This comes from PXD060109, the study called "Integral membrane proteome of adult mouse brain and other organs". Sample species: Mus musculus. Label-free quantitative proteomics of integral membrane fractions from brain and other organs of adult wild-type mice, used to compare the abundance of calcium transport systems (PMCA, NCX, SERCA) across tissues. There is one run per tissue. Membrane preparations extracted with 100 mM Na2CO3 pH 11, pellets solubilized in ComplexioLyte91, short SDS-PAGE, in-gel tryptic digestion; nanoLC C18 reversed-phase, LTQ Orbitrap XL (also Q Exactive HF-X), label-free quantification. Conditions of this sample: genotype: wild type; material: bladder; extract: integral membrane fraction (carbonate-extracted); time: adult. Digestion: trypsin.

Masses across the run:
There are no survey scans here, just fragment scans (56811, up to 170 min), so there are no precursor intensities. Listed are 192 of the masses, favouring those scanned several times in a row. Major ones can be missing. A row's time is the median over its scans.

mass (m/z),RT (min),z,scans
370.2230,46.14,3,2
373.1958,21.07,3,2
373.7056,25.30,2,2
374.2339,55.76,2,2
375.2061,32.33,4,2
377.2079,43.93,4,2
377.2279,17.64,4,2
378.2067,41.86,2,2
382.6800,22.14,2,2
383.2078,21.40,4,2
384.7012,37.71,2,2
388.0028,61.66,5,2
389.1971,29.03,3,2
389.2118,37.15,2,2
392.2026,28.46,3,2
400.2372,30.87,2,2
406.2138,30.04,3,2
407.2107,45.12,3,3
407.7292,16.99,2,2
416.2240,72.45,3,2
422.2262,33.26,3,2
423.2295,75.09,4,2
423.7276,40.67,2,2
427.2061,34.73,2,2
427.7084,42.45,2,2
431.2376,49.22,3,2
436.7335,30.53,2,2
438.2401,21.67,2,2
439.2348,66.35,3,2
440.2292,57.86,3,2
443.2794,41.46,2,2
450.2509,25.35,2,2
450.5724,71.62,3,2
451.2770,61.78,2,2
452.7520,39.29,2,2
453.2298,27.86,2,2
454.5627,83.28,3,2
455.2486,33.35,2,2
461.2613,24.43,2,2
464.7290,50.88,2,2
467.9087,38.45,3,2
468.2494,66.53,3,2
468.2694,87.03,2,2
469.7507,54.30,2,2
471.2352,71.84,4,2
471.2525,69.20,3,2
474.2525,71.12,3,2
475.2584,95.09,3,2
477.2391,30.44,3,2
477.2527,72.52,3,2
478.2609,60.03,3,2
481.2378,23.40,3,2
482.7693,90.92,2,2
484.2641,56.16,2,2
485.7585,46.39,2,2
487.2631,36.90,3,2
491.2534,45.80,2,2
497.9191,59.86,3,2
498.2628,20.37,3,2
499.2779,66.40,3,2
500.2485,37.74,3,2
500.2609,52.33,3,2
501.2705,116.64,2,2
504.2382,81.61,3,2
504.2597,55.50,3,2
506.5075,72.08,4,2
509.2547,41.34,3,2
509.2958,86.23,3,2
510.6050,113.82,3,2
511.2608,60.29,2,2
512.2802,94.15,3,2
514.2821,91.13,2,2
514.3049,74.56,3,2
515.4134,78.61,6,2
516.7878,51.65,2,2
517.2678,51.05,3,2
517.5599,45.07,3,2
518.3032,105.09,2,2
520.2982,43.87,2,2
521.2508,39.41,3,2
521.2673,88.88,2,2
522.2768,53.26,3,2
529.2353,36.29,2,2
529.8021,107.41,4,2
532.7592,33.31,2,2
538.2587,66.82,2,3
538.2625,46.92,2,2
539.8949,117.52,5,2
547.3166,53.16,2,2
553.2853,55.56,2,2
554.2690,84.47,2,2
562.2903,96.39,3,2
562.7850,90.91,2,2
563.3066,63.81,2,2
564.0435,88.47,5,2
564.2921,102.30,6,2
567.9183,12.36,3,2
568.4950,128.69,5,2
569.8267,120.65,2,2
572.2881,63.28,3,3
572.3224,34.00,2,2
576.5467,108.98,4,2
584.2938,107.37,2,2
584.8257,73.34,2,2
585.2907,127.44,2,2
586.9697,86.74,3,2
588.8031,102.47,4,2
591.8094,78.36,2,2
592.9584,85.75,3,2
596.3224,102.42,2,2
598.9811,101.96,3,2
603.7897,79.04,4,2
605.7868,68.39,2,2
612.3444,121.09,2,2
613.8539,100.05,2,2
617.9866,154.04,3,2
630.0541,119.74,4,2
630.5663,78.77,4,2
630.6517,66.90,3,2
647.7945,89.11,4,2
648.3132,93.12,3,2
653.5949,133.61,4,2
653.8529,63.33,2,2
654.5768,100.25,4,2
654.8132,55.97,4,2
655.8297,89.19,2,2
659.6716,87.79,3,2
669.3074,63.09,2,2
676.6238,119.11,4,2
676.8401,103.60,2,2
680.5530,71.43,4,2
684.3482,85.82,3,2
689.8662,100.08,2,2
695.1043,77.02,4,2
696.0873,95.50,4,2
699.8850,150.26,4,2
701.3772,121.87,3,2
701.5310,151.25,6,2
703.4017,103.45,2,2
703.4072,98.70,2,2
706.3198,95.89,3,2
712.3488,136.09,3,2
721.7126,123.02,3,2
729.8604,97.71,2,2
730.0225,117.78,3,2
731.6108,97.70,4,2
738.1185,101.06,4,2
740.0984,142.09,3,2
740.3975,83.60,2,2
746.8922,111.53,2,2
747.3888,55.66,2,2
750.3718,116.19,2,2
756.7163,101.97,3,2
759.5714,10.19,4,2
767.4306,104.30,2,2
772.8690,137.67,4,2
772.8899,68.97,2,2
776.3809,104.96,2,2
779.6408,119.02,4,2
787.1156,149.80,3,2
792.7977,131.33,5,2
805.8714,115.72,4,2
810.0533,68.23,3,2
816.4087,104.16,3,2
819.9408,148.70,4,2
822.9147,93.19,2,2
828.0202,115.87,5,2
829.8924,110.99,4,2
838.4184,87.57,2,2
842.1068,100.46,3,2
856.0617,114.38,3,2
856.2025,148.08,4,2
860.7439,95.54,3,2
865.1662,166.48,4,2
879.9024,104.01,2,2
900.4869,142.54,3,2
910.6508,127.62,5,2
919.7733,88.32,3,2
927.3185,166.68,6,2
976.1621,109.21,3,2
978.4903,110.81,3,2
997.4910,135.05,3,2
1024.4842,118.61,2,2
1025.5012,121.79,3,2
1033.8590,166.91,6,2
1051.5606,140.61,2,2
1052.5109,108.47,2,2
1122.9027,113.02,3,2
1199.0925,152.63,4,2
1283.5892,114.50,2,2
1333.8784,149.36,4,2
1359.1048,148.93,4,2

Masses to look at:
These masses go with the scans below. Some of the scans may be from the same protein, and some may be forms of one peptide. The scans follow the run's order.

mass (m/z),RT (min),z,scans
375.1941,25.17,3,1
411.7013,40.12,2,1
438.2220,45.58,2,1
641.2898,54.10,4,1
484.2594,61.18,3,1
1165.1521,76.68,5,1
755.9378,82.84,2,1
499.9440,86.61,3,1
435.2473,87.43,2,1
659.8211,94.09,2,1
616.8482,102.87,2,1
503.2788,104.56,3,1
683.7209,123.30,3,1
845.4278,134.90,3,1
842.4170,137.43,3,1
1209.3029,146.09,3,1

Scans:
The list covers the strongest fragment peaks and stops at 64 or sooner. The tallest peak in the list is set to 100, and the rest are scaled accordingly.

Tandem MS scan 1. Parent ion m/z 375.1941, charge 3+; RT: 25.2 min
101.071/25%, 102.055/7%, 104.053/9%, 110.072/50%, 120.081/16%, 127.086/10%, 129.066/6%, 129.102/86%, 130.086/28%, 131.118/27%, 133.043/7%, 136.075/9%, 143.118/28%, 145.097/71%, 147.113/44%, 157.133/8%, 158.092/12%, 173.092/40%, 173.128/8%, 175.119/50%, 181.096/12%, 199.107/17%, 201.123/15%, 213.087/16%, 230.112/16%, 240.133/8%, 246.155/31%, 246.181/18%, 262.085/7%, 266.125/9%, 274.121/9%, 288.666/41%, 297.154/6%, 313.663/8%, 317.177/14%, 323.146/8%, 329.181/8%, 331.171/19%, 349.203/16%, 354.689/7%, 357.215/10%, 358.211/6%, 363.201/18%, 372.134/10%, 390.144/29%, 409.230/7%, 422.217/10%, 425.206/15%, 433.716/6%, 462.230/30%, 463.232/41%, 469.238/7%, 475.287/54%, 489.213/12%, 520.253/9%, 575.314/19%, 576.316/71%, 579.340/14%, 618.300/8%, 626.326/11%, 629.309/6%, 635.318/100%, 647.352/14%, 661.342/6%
Peak annotations: -
Putative peptide: no peptide assigned

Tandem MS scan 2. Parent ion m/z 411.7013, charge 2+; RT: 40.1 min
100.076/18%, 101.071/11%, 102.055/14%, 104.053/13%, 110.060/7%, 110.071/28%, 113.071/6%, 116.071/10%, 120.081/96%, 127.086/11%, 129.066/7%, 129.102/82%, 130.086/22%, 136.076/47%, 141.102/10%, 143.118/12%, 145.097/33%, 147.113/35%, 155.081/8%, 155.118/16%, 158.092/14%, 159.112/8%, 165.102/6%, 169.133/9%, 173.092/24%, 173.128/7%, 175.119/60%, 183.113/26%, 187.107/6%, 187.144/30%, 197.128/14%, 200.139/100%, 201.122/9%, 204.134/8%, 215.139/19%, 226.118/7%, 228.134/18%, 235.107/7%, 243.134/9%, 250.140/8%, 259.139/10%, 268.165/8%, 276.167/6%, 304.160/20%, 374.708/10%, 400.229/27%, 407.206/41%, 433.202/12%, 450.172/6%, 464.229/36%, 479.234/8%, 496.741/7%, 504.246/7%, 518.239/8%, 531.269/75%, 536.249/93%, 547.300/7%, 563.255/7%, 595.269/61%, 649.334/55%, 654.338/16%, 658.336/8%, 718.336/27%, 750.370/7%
Peak annotations: [(175.119, "y1 +R"), (464.229, "y4 +AM(ox)A"), (595.269, "y5 +M"), (228.134, "b2 +NL"), (158.092, "y1-NH3"), (400.229, "y4-CH4SO"), (531.269, "y5-CH4SO"), (200.139, "a2"), (104.053, "imm M")]
Putative peptide: NLMAM(ox)AR - 95%
Protein: Synaptic vesicle membrane protein VAT-1 homolog (Vat1, Q62465)

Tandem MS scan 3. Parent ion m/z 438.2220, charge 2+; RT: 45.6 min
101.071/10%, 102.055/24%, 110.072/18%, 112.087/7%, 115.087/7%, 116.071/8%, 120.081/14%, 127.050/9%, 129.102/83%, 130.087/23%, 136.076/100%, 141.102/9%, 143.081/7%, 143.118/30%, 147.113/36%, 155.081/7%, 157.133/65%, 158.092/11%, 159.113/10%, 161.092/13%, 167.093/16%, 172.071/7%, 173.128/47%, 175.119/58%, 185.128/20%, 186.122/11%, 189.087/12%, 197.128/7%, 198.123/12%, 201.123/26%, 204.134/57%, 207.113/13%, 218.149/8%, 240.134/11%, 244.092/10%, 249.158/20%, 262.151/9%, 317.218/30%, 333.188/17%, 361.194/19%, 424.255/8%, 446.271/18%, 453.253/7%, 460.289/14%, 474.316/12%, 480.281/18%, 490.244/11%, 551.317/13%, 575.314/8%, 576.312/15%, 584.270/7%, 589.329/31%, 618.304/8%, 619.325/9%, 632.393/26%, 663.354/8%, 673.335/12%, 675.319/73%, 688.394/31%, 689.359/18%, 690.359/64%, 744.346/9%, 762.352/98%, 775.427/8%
Peak annotations: [(175.119, "y1 +R"), (361.194, "y2 +W"), (490.244, "y3 +E"), (618.304, "y4 +Q"), (675.319, "y5 +G"), (762.352, "y6 +S"), (201.123, "b2 +LS"), (158.092, "y1-NH3"), (744.346, "y6-H2O"), (240.134, "b3-H2O"), (173.128, "a2"), (101.071, "imm Q"), (102.055, "imm E"), (112.087, "imm R-NH3")]
Putative peptide: LSGQEWR - 99%
Protein: Toll-like receptor 3 (Tlr3, Q99MB1)
Likely also present: TSVETALR (2+), giving b2 189.087, y4 460.289, y5 589.329, y6 688.394, y7 775.427

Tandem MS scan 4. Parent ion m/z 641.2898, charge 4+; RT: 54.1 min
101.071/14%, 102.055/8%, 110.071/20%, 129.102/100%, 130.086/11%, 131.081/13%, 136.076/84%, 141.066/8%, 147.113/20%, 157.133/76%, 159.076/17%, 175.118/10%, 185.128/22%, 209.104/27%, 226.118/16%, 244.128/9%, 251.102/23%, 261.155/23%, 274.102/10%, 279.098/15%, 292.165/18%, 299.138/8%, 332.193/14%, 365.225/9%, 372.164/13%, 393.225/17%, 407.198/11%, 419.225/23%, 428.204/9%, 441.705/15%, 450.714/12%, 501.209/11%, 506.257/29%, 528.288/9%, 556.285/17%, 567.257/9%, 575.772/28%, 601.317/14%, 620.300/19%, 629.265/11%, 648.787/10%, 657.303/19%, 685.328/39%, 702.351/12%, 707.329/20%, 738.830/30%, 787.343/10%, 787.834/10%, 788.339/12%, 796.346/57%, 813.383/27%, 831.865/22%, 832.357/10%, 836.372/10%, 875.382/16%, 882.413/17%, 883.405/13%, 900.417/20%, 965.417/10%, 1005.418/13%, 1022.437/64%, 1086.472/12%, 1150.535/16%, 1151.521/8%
Peak annotations: [(147.113, "y1 +K"), (261.155, "y2 +N"), (131.081, "y2++"), (332.193, "y3 +A"), (419.225, "y4 +S"), (506.257, "y5 +S"), (620.300, "y6 +N"), (707.329, "y7 +S"), (836.372, "y8 +E"), (965.417, "y9 +E"), (1022.437, "y10 +G"), (1150.535, "y11 +K"), (575.772, "y11++"), (657.303, "y12++ +Y"), (738.830, "y13++ +Y"), (796.346, "y14++ +D"), (831.865, "y15++ +A"), (875.382, "y16++ +S"), (185.128, "b2 +AI"), (393.225, "b4 +AH"), (556.285, "b5 +Y"), (685.328, "b6 +E"), (813.383, "b7 +Q"), (407.198, "b7++"), (900.417, "b8 +S"), (450.714, "b8++"), (1086.472, "b10 +AD"), (129.102, "y1-H2O"), (130.086, "y1-NH3"), (244.128, "y2-NH3"), (1005.418, "y10-NH3"), (567.257, "y11-NH3++"), (648.787, "y12-NH3++"), (787.343, "y14-H2O++"), (787.834, "y14-NH3++"), (882.413, "b8-H2O"), (883.405, "b8-NH3"), (441.705, "b8-H2O++"), (157.133, "a2"), (141.066, "internal SA-H2O"), (159.076, "internal SA"), (209.104, "internal AH"), (251.102, "internal DY-CO"), (274.102, "internal SAD"), (279.098, "internal DY"), (292.165, "internal YK"), (372.164, "internal AHY"), (501.209, "internal AHYE"), (101.071, "imm Q"), (102.055, "imm E"), (110.071, "imm H"), (136.076, "imm Y"), (788.339, "y14-NH3++ M+1")]
Putative peptide: AIAHYEQSADYYKGEESNSSANK - 99%
Protein: Beta-soluble NSF attachment protein (Napb, P28663) (or a close relative)

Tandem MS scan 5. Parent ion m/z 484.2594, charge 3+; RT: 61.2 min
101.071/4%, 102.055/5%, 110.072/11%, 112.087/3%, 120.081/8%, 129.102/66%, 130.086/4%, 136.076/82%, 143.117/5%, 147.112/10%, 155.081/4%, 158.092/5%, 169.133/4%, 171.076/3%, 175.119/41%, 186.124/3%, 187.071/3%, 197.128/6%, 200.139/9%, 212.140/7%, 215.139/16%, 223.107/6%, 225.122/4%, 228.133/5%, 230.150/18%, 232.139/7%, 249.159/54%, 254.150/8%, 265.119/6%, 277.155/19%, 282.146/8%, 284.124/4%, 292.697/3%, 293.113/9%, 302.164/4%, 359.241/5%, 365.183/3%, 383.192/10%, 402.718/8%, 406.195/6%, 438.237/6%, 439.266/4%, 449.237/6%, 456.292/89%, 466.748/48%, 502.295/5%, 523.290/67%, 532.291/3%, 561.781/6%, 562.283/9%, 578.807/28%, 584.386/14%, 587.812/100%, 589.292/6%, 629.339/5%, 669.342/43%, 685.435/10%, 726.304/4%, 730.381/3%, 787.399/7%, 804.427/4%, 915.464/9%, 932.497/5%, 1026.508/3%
Peak annotations: [(175.119, "y1 +R"), (804.427, "y7"), (402.718, "y7++"), (438.237, "y8++ +A"), (932.497, "y9 +G"), (466.748, "y9++"), (523.290, "y10++ +I"), (587.812, "y11++ +E"), (669.342, "y12++ +Y"), (277.155, "b2 +LY"), (406.195, "b3 +E"), (158.092, "y1-NH3"), (730.381, "y6-NH3"), (915.464, "y9-NH3"), (578.807, "y11-H2O++"), (787.399, "b8-H2O"), (249.159, "a2"), (265.119, "internal YE-CO"), (293.113, "internal YE"), (102.055, "imm E"), (112.087, "imm R-NH3"), (136.076, "imm Y")]
Putative peptide: LYEIGAGTSEVRR - 99%
Protein: Isovaleryl-CoA dehydrogenase, mitochondrial (Ivd, Q9JHI5)

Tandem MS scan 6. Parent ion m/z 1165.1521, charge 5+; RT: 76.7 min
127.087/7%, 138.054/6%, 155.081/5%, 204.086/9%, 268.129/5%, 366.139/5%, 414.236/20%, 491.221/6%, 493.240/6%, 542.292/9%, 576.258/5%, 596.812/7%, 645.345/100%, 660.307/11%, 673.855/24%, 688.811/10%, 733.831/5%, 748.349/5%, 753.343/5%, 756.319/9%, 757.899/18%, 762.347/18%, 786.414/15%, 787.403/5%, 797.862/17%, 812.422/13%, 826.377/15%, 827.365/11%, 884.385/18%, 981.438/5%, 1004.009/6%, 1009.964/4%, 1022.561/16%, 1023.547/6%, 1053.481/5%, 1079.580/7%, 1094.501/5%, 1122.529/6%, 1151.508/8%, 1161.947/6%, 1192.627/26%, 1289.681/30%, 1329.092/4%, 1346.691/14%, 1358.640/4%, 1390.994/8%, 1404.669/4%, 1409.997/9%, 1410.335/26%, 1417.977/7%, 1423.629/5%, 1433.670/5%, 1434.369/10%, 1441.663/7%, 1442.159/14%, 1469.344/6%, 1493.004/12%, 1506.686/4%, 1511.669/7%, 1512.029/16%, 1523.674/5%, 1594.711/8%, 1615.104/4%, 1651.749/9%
Peak annotations: -
Putative peptide: no reliable match

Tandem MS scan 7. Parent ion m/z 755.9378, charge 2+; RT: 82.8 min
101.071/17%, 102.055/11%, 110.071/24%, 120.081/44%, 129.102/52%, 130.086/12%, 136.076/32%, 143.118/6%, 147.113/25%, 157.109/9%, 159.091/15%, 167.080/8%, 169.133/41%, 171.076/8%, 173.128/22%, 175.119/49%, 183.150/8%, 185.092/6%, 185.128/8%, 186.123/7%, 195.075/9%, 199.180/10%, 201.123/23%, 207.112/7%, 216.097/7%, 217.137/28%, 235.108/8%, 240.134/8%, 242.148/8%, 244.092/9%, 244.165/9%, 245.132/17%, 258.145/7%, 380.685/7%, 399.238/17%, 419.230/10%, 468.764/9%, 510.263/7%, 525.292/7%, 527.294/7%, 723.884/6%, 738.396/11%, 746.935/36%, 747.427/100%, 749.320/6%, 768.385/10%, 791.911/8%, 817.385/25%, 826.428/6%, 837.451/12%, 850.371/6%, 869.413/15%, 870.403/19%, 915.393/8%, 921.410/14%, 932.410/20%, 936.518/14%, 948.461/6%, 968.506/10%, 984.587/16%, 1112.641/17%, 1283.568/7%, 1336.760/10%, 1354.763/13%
Peak annotations: [(175.119, "y1 +R"), (984.587, "y9"), (1112.641, "y10 +Q"), (1354.763, "y12 +LE"), (399.238, "b3 +RLE"), (527.294, "b4 +Q"), (738.396, "b6 +PN"), (837.451, "b7 +V"), (419.230, "b7++"), (936.518, "b8 +V"), (468.764, "b8++"), (1336.760, "b12"), (157.109, "y1-H2O"), (510.263, "b4-NH3"), (746.935, "precursor-H2O++"), (747.427, "precursor-NH3++"), (101.071, "imm Q"), (102.055, "imm E")]
Putative peptide: RLEQPNVVISLSR - 99%
Protein: H-2 class II histocompatibility antigen, A beta chain (H2-Ab1, P14483) (or a close relative)

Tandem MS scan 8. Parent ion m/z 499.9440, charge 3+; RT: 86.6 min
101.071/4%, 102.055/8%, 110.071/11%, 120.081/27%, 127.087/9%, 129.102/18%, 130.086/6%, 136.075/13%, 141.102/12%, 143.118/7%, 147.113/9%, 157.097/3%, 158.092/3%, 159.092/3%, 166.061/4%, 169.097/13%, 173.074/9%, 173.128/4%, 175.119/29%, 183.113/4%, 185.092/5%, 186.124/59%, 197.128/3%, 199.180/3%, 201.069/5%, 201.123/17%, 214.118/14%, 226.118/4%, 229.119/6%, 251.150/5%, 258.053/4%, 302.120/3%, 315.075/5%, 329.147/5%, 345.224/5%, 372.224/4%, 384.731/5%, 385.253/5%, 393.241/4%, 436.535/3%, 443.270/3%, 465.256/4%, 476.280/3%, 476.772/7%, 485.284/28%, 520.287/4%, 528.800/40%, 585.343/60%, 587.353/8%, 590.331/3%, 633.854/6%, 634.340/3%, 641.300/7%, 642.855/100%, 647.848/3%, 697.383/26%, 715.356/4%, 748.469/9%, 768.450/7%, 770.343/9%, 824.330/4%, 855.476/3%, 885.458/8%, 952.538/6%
Peak annotations: [(175.119, "y1 +R"), (385.253, "y3 +PL"), (393.241, "y6++ +PFR"), (485.284, "y8++ +PS"), (528.800, "y9++ +S"), (585.343, "y10++ +I"), (642.855, "y11++ +D"), (214.118, "b2 +NV"), (329.147, "b3 +D"), (158.092, "y1-NH3"), (768.450, "y6-NH3"), (384.731, "y6-NH3++"), (855.476, "y7-NH3"), (952.538, "y8-NH3"), (476.280, "y8-H2O++"), (476.772, "y8-NH3++"), (520.287, "y9-NH3++"), (633.854, "y11-H2O++"), (634.340, "y11-NH3++"), (186.124, "a2"), (157.097, "internal SP-CO"), (173.128, "internal IS-CO"), (183.113, "internal IS-H2O"), (185.092, "internal SP"), (201.123, "internal IS"), (229.119, "internal DI"), (120.081, "imm F")]
Putative peptide: NVDISPSPFRPLR - 99%
Protein: Toll-like receptor 3 (Tlr3, Q99MB1)

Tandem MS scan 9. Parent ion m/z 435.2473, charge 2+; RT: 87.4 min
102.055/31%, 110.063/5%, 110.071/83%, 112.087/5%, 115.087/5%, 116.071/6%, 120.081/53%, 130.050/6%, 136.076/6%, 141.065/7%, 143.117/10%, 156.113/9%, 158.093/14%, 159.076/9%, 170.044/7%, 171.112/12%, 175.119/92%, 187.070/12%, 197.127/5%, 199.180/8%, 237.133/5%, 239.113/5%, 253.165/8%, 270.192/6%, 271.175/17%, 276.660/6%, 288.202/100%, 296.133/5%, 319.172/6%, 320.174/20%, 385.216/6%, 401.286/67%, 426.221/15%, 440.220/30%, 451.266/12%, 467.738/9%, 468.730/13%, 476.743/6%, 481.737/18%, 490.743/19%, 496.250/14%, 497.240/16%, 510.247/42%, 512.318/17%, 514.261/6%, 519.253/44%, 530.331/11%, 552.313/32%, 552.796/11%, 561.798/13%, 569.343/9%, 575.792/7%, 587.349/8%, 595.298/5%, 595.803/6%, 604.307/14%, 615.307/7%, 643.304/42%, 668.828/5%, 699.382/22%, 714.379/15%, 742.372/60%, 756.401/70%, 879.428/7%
Peak annotations: [(175.119, "y1 +R"), (288.202, "y2 +L"), (451.266, "y3 +Y"), (552.313, "y4 +T"), (276.660, "y4++"), (699.382, "y5 +F"), (756.401, "y6 +G"), (171.112, "b2 +LG"), (158.093, "y1-NH3"), (271.175, "y2-NH3"), (143.117, "a2"), (112.087, "imm R-NH3"), (120.081, "imm F"), (136.076, "imm Y")]
Putative peptide: LGFTYLR - 99%
Protein: Phospholipid-transporting ATPase IH (Atp11a, P98197)
Likely also present: LRDEEVHTGLGELLR (4+), giving b2 270.192, b3 385.216, y3 401.286, b4 514.261, y4 530.331, y5 587.349, b5 643.304, b6 742.372, b7 879.428

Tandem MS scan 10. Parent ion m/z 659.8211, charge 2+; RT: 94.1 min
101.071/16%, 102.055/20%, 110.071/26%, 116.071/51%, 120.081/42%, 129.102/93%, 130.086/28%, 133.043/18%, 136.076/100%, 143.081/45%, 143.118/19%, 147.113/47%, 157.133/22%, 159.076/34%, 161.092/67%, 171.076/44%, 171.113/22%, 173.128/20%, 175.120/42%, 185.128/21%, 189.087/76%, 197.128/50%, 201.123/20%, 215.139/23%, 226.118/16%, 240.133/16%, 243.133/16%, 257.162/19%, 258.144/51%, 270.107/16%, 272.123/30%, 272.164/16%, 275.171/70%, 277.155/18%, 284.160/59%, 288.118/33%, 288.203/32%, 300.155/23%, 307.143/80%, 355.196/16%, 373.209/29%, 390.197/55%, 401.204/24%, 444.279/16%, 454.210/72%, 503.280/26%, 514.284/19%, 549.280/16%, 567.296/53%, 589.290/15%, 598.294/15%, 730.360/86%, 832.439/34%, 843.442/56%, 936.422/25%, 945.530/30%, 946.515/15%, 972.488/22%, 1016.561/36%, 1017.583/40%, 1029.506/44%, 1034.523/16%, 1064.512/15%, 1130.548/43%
Peak annotations: [(147.113, "y1 +K"), (307.143, "y2 +C(cam)"), (454.210, "y3 +F"), (567.296, "y4 +L"), (730.360, "y5 +Y"), (843.442, "y6 +I"), (972.488, "y7 +E"), (1029.506, "y8 +G"), (1130.548, "y9 +T"), (189.087, "b2 +ST"), (129.102, "y1-H2O"), (130.086, "y1-NH3"), (171.076, "b2-H2O"), (272.123, "b3-H2O"), (161.092, "a2"), (159.076, "internal TG"), (215.139, "internal EI-CO"), (243.133, "internal EI"), (270.107, "internal TGE-H2O"), (277.155, "internal IY"), (288.118, "internal TGE"), (300.155, "internal GEI"), (401.204, "internal TGEI"), (102.055, "imm E"), (120.081, "imm F"), (133.043, "imm C(cam)"), (136.076, "imm Y")]
Putative peptide: STTGEIYLFC(cam)K - 99%
Protein: Phospholipid-transporting ATPase IH (Atp11a, P98197)

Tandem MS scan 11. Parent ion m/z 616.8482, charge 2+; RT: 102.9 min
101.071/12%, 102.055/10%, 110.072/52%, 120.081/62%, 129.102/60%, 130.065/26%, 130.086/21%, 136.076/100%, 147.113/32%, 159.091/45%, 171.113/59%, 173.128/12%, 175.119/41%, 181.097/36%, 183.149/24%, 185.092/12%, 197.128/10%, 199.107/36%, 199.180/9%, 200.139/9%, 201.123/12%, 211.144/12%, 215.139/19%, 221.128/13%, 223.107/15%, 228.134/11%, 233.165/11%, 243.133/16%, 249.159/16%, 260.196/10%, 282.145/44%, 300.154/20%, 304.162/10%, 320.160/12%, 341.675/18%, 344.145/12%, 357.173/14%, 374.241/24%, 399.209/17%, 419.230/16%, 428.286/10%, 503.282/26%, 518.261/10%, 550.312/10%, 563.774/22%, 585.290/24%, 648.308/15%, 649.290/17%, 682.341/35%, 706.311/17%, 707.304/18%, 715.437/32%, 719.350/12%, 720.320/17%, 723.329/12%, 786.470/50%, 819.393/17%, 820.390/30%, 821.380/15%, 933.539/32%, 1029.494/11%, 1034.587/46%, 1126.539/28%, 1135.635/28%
Peak annotations: -
Putative peptide: unknown

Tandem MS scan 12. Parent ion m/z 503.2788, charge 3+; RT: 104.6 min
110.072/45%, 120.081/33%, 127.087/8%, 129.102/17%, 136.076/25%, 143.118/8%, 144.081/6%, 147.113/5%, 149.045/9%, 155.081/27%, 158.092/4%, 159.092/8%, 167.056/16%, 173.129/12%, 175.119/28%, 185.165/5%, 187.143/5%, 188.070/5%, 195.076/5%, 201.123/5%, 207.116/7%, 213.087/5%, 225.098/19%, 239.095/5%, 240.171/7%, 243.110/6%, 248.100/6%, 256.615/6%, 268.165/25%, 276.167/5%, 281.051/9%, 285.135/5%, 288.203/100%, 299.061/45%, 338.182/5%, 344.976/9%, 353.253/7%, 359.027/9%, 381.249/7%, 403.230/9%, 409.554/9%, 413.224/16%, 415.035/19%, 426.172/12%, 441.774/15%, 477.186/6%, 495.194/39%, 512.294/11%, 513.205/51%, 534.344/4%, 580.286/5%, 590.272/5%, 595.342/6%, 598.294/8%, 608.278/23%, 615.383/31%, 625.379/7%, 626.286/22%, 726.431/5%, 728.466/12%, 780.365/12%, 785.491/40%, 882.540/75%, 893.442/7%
Peak annotations: [(175.119, "y1 +R"), (288.203, "y2 +L"), (403.230, "y3 +D"), (615.383, "y5 +IV"), (728.466, "y6 +L"), (785.491, "y7 +G"), (882.540, "y8 +P"), (441.774, "y8++"), (225.098, "b2 +HS"), (426.172, "b4 +SN"), (513.205, "b5 +S"), (626.286, "b6 +L"), (780.365, "b8 +PG"), (893.442, "b9 +L"), (158.092, "y1-NH3"), (495.194, "b5-H2O"), (248.100, "b5-H2O++"), (608.278, "b6-H2O"), (598.294, "a6"), (127.087, "internal PG-CO"), (155.081, "internal PG"), (173.129, "internal SL-CO"), (201.123, "internal SL"), (268.165, "internal LPG"), (381.249, "internal LPGL"), (595.342, "internal PGLIVD"), (110.072, "imm H")]
Putative peptide: HSSNSLPGLIVDLR - 99%
Protein: Vacuolar protein sorting-associated protein 45 (Vps45, P97390)

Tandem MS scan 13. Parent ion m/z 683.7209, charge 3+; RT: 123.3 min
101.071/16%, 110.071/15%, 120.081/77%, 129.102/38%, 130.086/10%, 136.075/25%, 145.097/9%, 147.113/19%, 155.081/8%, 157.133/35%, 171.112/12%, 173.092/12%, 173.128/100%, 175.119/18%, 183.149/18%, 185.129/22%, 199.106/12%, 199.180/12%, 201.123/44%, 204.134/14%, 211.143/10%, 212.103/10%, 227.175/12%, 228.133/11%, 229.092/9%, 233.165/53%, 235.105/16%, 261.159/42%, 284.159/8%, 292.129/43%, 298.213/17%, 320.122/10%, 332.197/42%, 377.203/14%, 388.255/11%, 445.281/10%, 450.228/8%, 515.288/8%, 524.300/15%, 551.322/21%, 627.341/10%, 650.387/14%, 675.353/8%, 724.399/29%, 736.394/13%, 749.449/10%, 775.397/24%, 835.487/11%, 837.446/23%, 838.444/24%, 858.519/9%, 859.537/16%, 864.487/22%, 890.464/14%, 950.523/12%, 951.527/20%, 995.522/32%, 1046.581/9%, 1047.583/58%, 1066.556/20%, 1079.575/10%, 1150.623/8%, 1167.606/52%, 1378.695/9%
Peak annotations: [(147.113, "y1 +K"), (377.203, "y3 +TE"), (627.341, "y5 +HL"), (724.399, "y6 +P"), (838.444, "y7 +N"), (951.527, "y8 +L"), (1079.575, "y9 +Q"), (1150.623, "y10 +A"), (1378.695, "y12 +NN"), (261.159, "b2 +LF"), (332.197, "b3 +A"), (445.281, "b4 +L"), (129.102, "y1-H2O"), (130.086, "y1-NH3"), (233.165, "a2"), (298.213, "internal ALL"), (101.071, "imm Q"), (110.071, "imm H"), (120.081, "imm F")]
Putative peptide: LFALLLNNAQLNPHLTEK - 99%
Protein: Toll-like receptor 3 (Tlr3, Q99MB1)

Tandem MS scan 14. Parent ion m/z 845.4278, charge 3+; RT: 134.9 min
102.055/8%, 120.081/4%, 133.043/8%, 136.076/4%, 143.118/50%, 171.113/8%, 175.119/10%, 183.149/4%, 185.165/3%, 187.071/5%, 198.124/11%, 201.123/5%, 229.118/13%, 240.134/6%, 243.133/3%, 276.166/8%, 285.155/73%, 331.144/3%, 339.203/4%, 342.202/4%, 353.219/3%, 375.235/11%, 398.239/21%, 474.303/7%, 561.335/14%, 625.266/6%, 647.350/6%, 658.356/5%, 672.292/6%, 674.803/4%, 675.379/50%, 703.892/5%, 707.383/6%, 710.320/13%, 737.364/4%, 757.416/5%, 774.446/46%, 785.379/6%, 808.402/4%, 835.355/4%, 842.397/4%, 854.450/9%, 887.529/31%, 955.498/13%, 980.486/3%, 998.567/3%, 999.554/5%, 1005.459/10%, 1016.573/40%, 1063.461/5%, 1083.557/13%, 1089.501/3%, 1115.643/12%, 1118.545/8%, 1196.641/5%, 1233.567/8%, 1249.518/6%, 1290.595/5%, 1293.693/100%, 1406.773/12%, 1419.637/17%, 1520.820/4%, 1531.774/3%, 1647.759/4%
Peak annotations: [(175.119, "y1 +R"), (276.166, "y2 +T"), (375.235, "y3 +V"), (474.303, "y4 +V"), (561.335, "y5 +S"), (675.379, "y6 +N"), (774.446, "y7 +V"), (887.529, "y8 +L"), (1016.573, "y9 +E"), (1115.643, "y10 +V"), (171.113, "b2 +AV"), (331.144, "b3 +C(cam)"), (672.292, "b6 +GFH"), (785.379, "b7 +L"), (842.397, "b8 +G"), (1005.459, "b9 +Y"), (1118.545, "b10 +L"), (1233.567, "b11 +D"), (1290.595, "b12 +G"), (1419.637, "b13 +E"), (710.320, "b13++"), (1647.759, "b15 +VE"), (658.356, "y6-NH3"), (757.416, "y7-NH3"), (998.567, "y9-H2O"), (999.554, "y9-NH3"), (143.118, "a2"), (187.071, "internal GE"), (201.123, "internal VT"), (229.118, "internal LD"), (243.133, "internal EL"), (342.202, "internal VEL"), (102.055, "imm E"), (120.081, "imm F"), (133.043, "imm C(cam)"), (136.076, "imm Y")]
Putative peptide: AVC(cam)GFHLGYLDGEVELVNSVVTR - 99%
Protein: Synaptic vesicle membrane protein VAT-1 homolog (Vat1, Q62465)

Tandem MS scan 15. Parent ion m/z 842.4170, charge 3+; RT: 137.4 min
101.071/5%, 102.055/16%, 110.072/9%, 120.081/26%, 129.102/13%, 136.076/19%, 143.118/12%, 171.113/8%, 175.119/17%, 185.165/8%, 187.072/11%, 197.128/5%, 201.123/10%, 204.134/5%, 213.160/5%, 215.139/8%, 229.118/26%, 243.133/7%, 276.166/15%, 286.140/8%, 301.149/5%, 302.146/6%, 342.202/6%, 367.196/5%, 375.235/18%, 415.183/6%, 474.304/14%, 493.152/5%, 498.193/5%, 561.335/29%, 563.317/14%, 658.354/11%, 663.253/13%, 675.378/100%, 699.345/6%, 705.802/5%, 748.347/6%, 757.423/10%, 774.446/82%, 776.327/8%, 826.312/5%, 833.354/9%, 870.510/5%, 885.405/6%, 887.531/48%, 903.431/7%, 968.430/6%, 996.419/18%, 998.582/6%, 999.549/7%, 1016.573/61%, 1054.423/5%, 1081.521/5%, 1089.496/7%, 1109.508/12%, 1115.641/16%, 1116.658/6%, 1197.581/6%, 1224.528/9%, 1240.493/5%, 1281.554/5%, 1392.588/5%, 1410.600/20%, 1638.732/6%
Compared with scan 14, this peptide measures about 9.03 Da lighter. Shared peaks include scan 14's y3, y4, y5, y6, y7, y8, y9 and y10. Moved by the same mass: scan 14's b6 to 663.253, b8 to 833.354, b9 to 996.419, b10 to 1109.508, b11 to 1224.528.
Peak annotations: [(175.119, "y1 +R"), (276.166, "y2 +T"), (375.235, "y3 +V"), (474.304, "y4 +V"), (561.335, "y5 +S"), (675.378, "y6 +N"), (774.446, "y7 +V"), (887.531, "y8 +L"), (1016.573, "y9 +E"), (1115.641, "y10 +V"), (171.113, "b2 +AV"), (663.253, "b6"), (833.354, "b8 +LG"), (996.419, "b9 +Y"), (1109.508, "b10 +L"), (1224.528, "b11 +D"), (1281.554, "b12 +G"), (1410.600, "b13 +E"), (705.802, "b13++"), (658.354, "y6-NH3"), (757.423, "y7-NH3"), (870.510, "y8-NH3"), (999.549, "y9-NH3"), (1392.588, "b13-H2O"), (143.118, "a2"), (968.430, "a9"), (185.165, "internal LV-CO"), (187.072, "internal GE"), (201.123, "internal VT"), (213.160, "internal LV"), (215.139, "internal EL-CO"), (229.118, "internal LD"), (243.133, "internal EL"), (286.140, "internal LDG"), (301.149, "internal VNS"), (342.202, "internal VEL"), (415.183, "internal LDGE"), (493.152, "internal C(triox)GFH"), (102.055, "imm E"), (110.072, "imm H"), (120.081, "imm F"), (136.076, "imm Y")]
Putative peptide: AVC(triox)GFHLGYLDGEVELVNSVVTR - 85%
Protein: Synaptic vesicle membrane protein VAT-1 homolog (Vat1, Q62465)

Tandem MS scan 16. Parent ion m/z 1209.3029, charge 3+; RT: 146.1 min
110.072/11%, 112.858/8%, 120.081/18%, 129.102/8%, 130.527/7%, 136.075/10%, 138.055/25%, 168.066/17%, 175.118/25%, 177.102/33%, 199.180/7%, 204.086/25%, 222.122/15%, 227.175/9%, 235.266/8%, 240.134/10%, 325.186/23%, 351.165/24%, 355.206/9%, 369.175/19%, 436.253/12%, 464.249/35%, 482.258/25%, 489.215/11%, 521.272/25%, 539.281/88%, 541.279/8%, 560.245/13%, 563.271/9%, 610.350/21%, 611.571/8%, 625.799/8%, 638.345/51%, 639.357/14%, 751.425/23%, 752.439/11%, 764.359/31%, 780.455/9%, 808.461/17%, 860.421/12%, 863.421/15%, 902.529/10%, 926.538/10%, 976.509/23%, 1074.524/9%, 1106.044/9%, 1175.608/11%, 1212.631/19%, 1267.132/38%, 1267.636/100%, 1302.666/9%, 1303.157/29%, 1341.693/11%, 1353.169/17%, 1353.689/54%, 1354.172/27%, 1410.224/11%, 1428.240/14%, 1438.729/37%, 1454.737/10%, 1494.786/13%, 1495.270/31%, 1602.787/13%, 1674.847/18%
Peak annotations: [(175.118, "y1 +R"), (764.359, "y6"), (863.421, "y7 +V"), (976.509, "y8 +L"), (1212.631, "y10 +HV"), (1341.693, "y11 +E"), (1674.847, "y14 +GYL"), (1267.132, "y23++"), (1302.666, "y24++ +A"), (1353.169, "y25++ +T"), (1494.786, "y28++ +LGI"), (369.175, "b4"), (482.258, "b5 +L"), (539.281, "b6 +G"), (638.345, "b7 +V"), (751.425, "b8 +L"), (808.461, "b9 +G"), (351.165, "b4-H2O"), (464.249, "b5-H2O"), (521.272, "b6-H2O"), (1267.636, "b26-NH3++"), (610.350, "a7"), (780.455, "a9"), (325.186, "internal PVQ"), (110.072, "imm H"), (136.075, "imm Y")]
Putative peptide: (pyro)-QLGSLGVLGITAPVQYGGSGLGYLEHVLVMEEISR - 90%
Protein: Isovaleryl-CoA dehydrogenase, mitochondrial (Ivd, Q9JHI5)

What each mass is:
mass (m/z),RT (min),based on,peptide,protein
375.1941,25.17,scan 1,no label,-
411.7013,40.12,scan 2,NLMAM(ox)AR,Vat1
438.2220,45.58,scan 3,LSGQEWR,Tlr3
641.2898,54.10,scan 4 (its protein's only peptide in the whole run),AIAHYEQSADYYKGEESNSSANK,Napb (or a close relative) (rests on one peptide)
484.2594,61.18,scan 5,LYEIGAGTSEVRR,Ivd
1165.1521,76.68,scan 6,no label,-
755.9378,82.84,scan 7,RLEQPNVVISLSR,H2-Ab1 (or a close relative)
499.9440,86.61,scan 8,NVDISPSPFRPLR,Tlr3
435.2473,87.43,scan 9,LGFTYLR,Atp11a
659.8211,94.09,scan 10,STTGEIYLFC(cam)K,Atp11a
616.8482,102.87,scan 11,no label,-
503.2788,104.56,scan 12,HSSNSLPGLIVDLR,Vps45
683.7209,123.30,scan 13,LFALLLNNAQLNPHLTEK,Tlr3
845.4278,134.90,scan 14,AVC(cam)GFHLGYLDGEVELVNSVVTR,Vat1
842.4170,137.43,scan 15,AVC(triox)GFHLGYLDGEVELVNSVVTR,Vat1
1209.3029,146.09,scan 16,(pyro)-QLGSLGVLGITAPVQYGGSGLGYLEHVLVMEEISR,Ivd

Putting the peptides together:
- Scans 2, 14 and 15: 2 peptides of Synaptic vesicle membrane protein VAT-1 homolog (Vat1, Q62465). These scans cover residues 310-316 and 335-357 of its 406 residues.
- Scans 3, 8 and 13: 3 peptides of Toll-like receptor 3 (Tlr3, Q99MB1). These scans cover residues 224-241, 448-454 and 495-507 of its 905 residues.
- Scans 5 and 16: 2 peptides of Isovaleryl-CoA dehydrogenase, mitochondrial (Ivd, Q9JHI5). These scans cover residues 84-118 and 400-412 of its 424 residues.
- Scans 9 and 10: 2 peptides of Phospholipid-transporting ATPase IH (Atp11a, P98197). These scans cover residues 523-529 and 568-578 of its 1187 residues.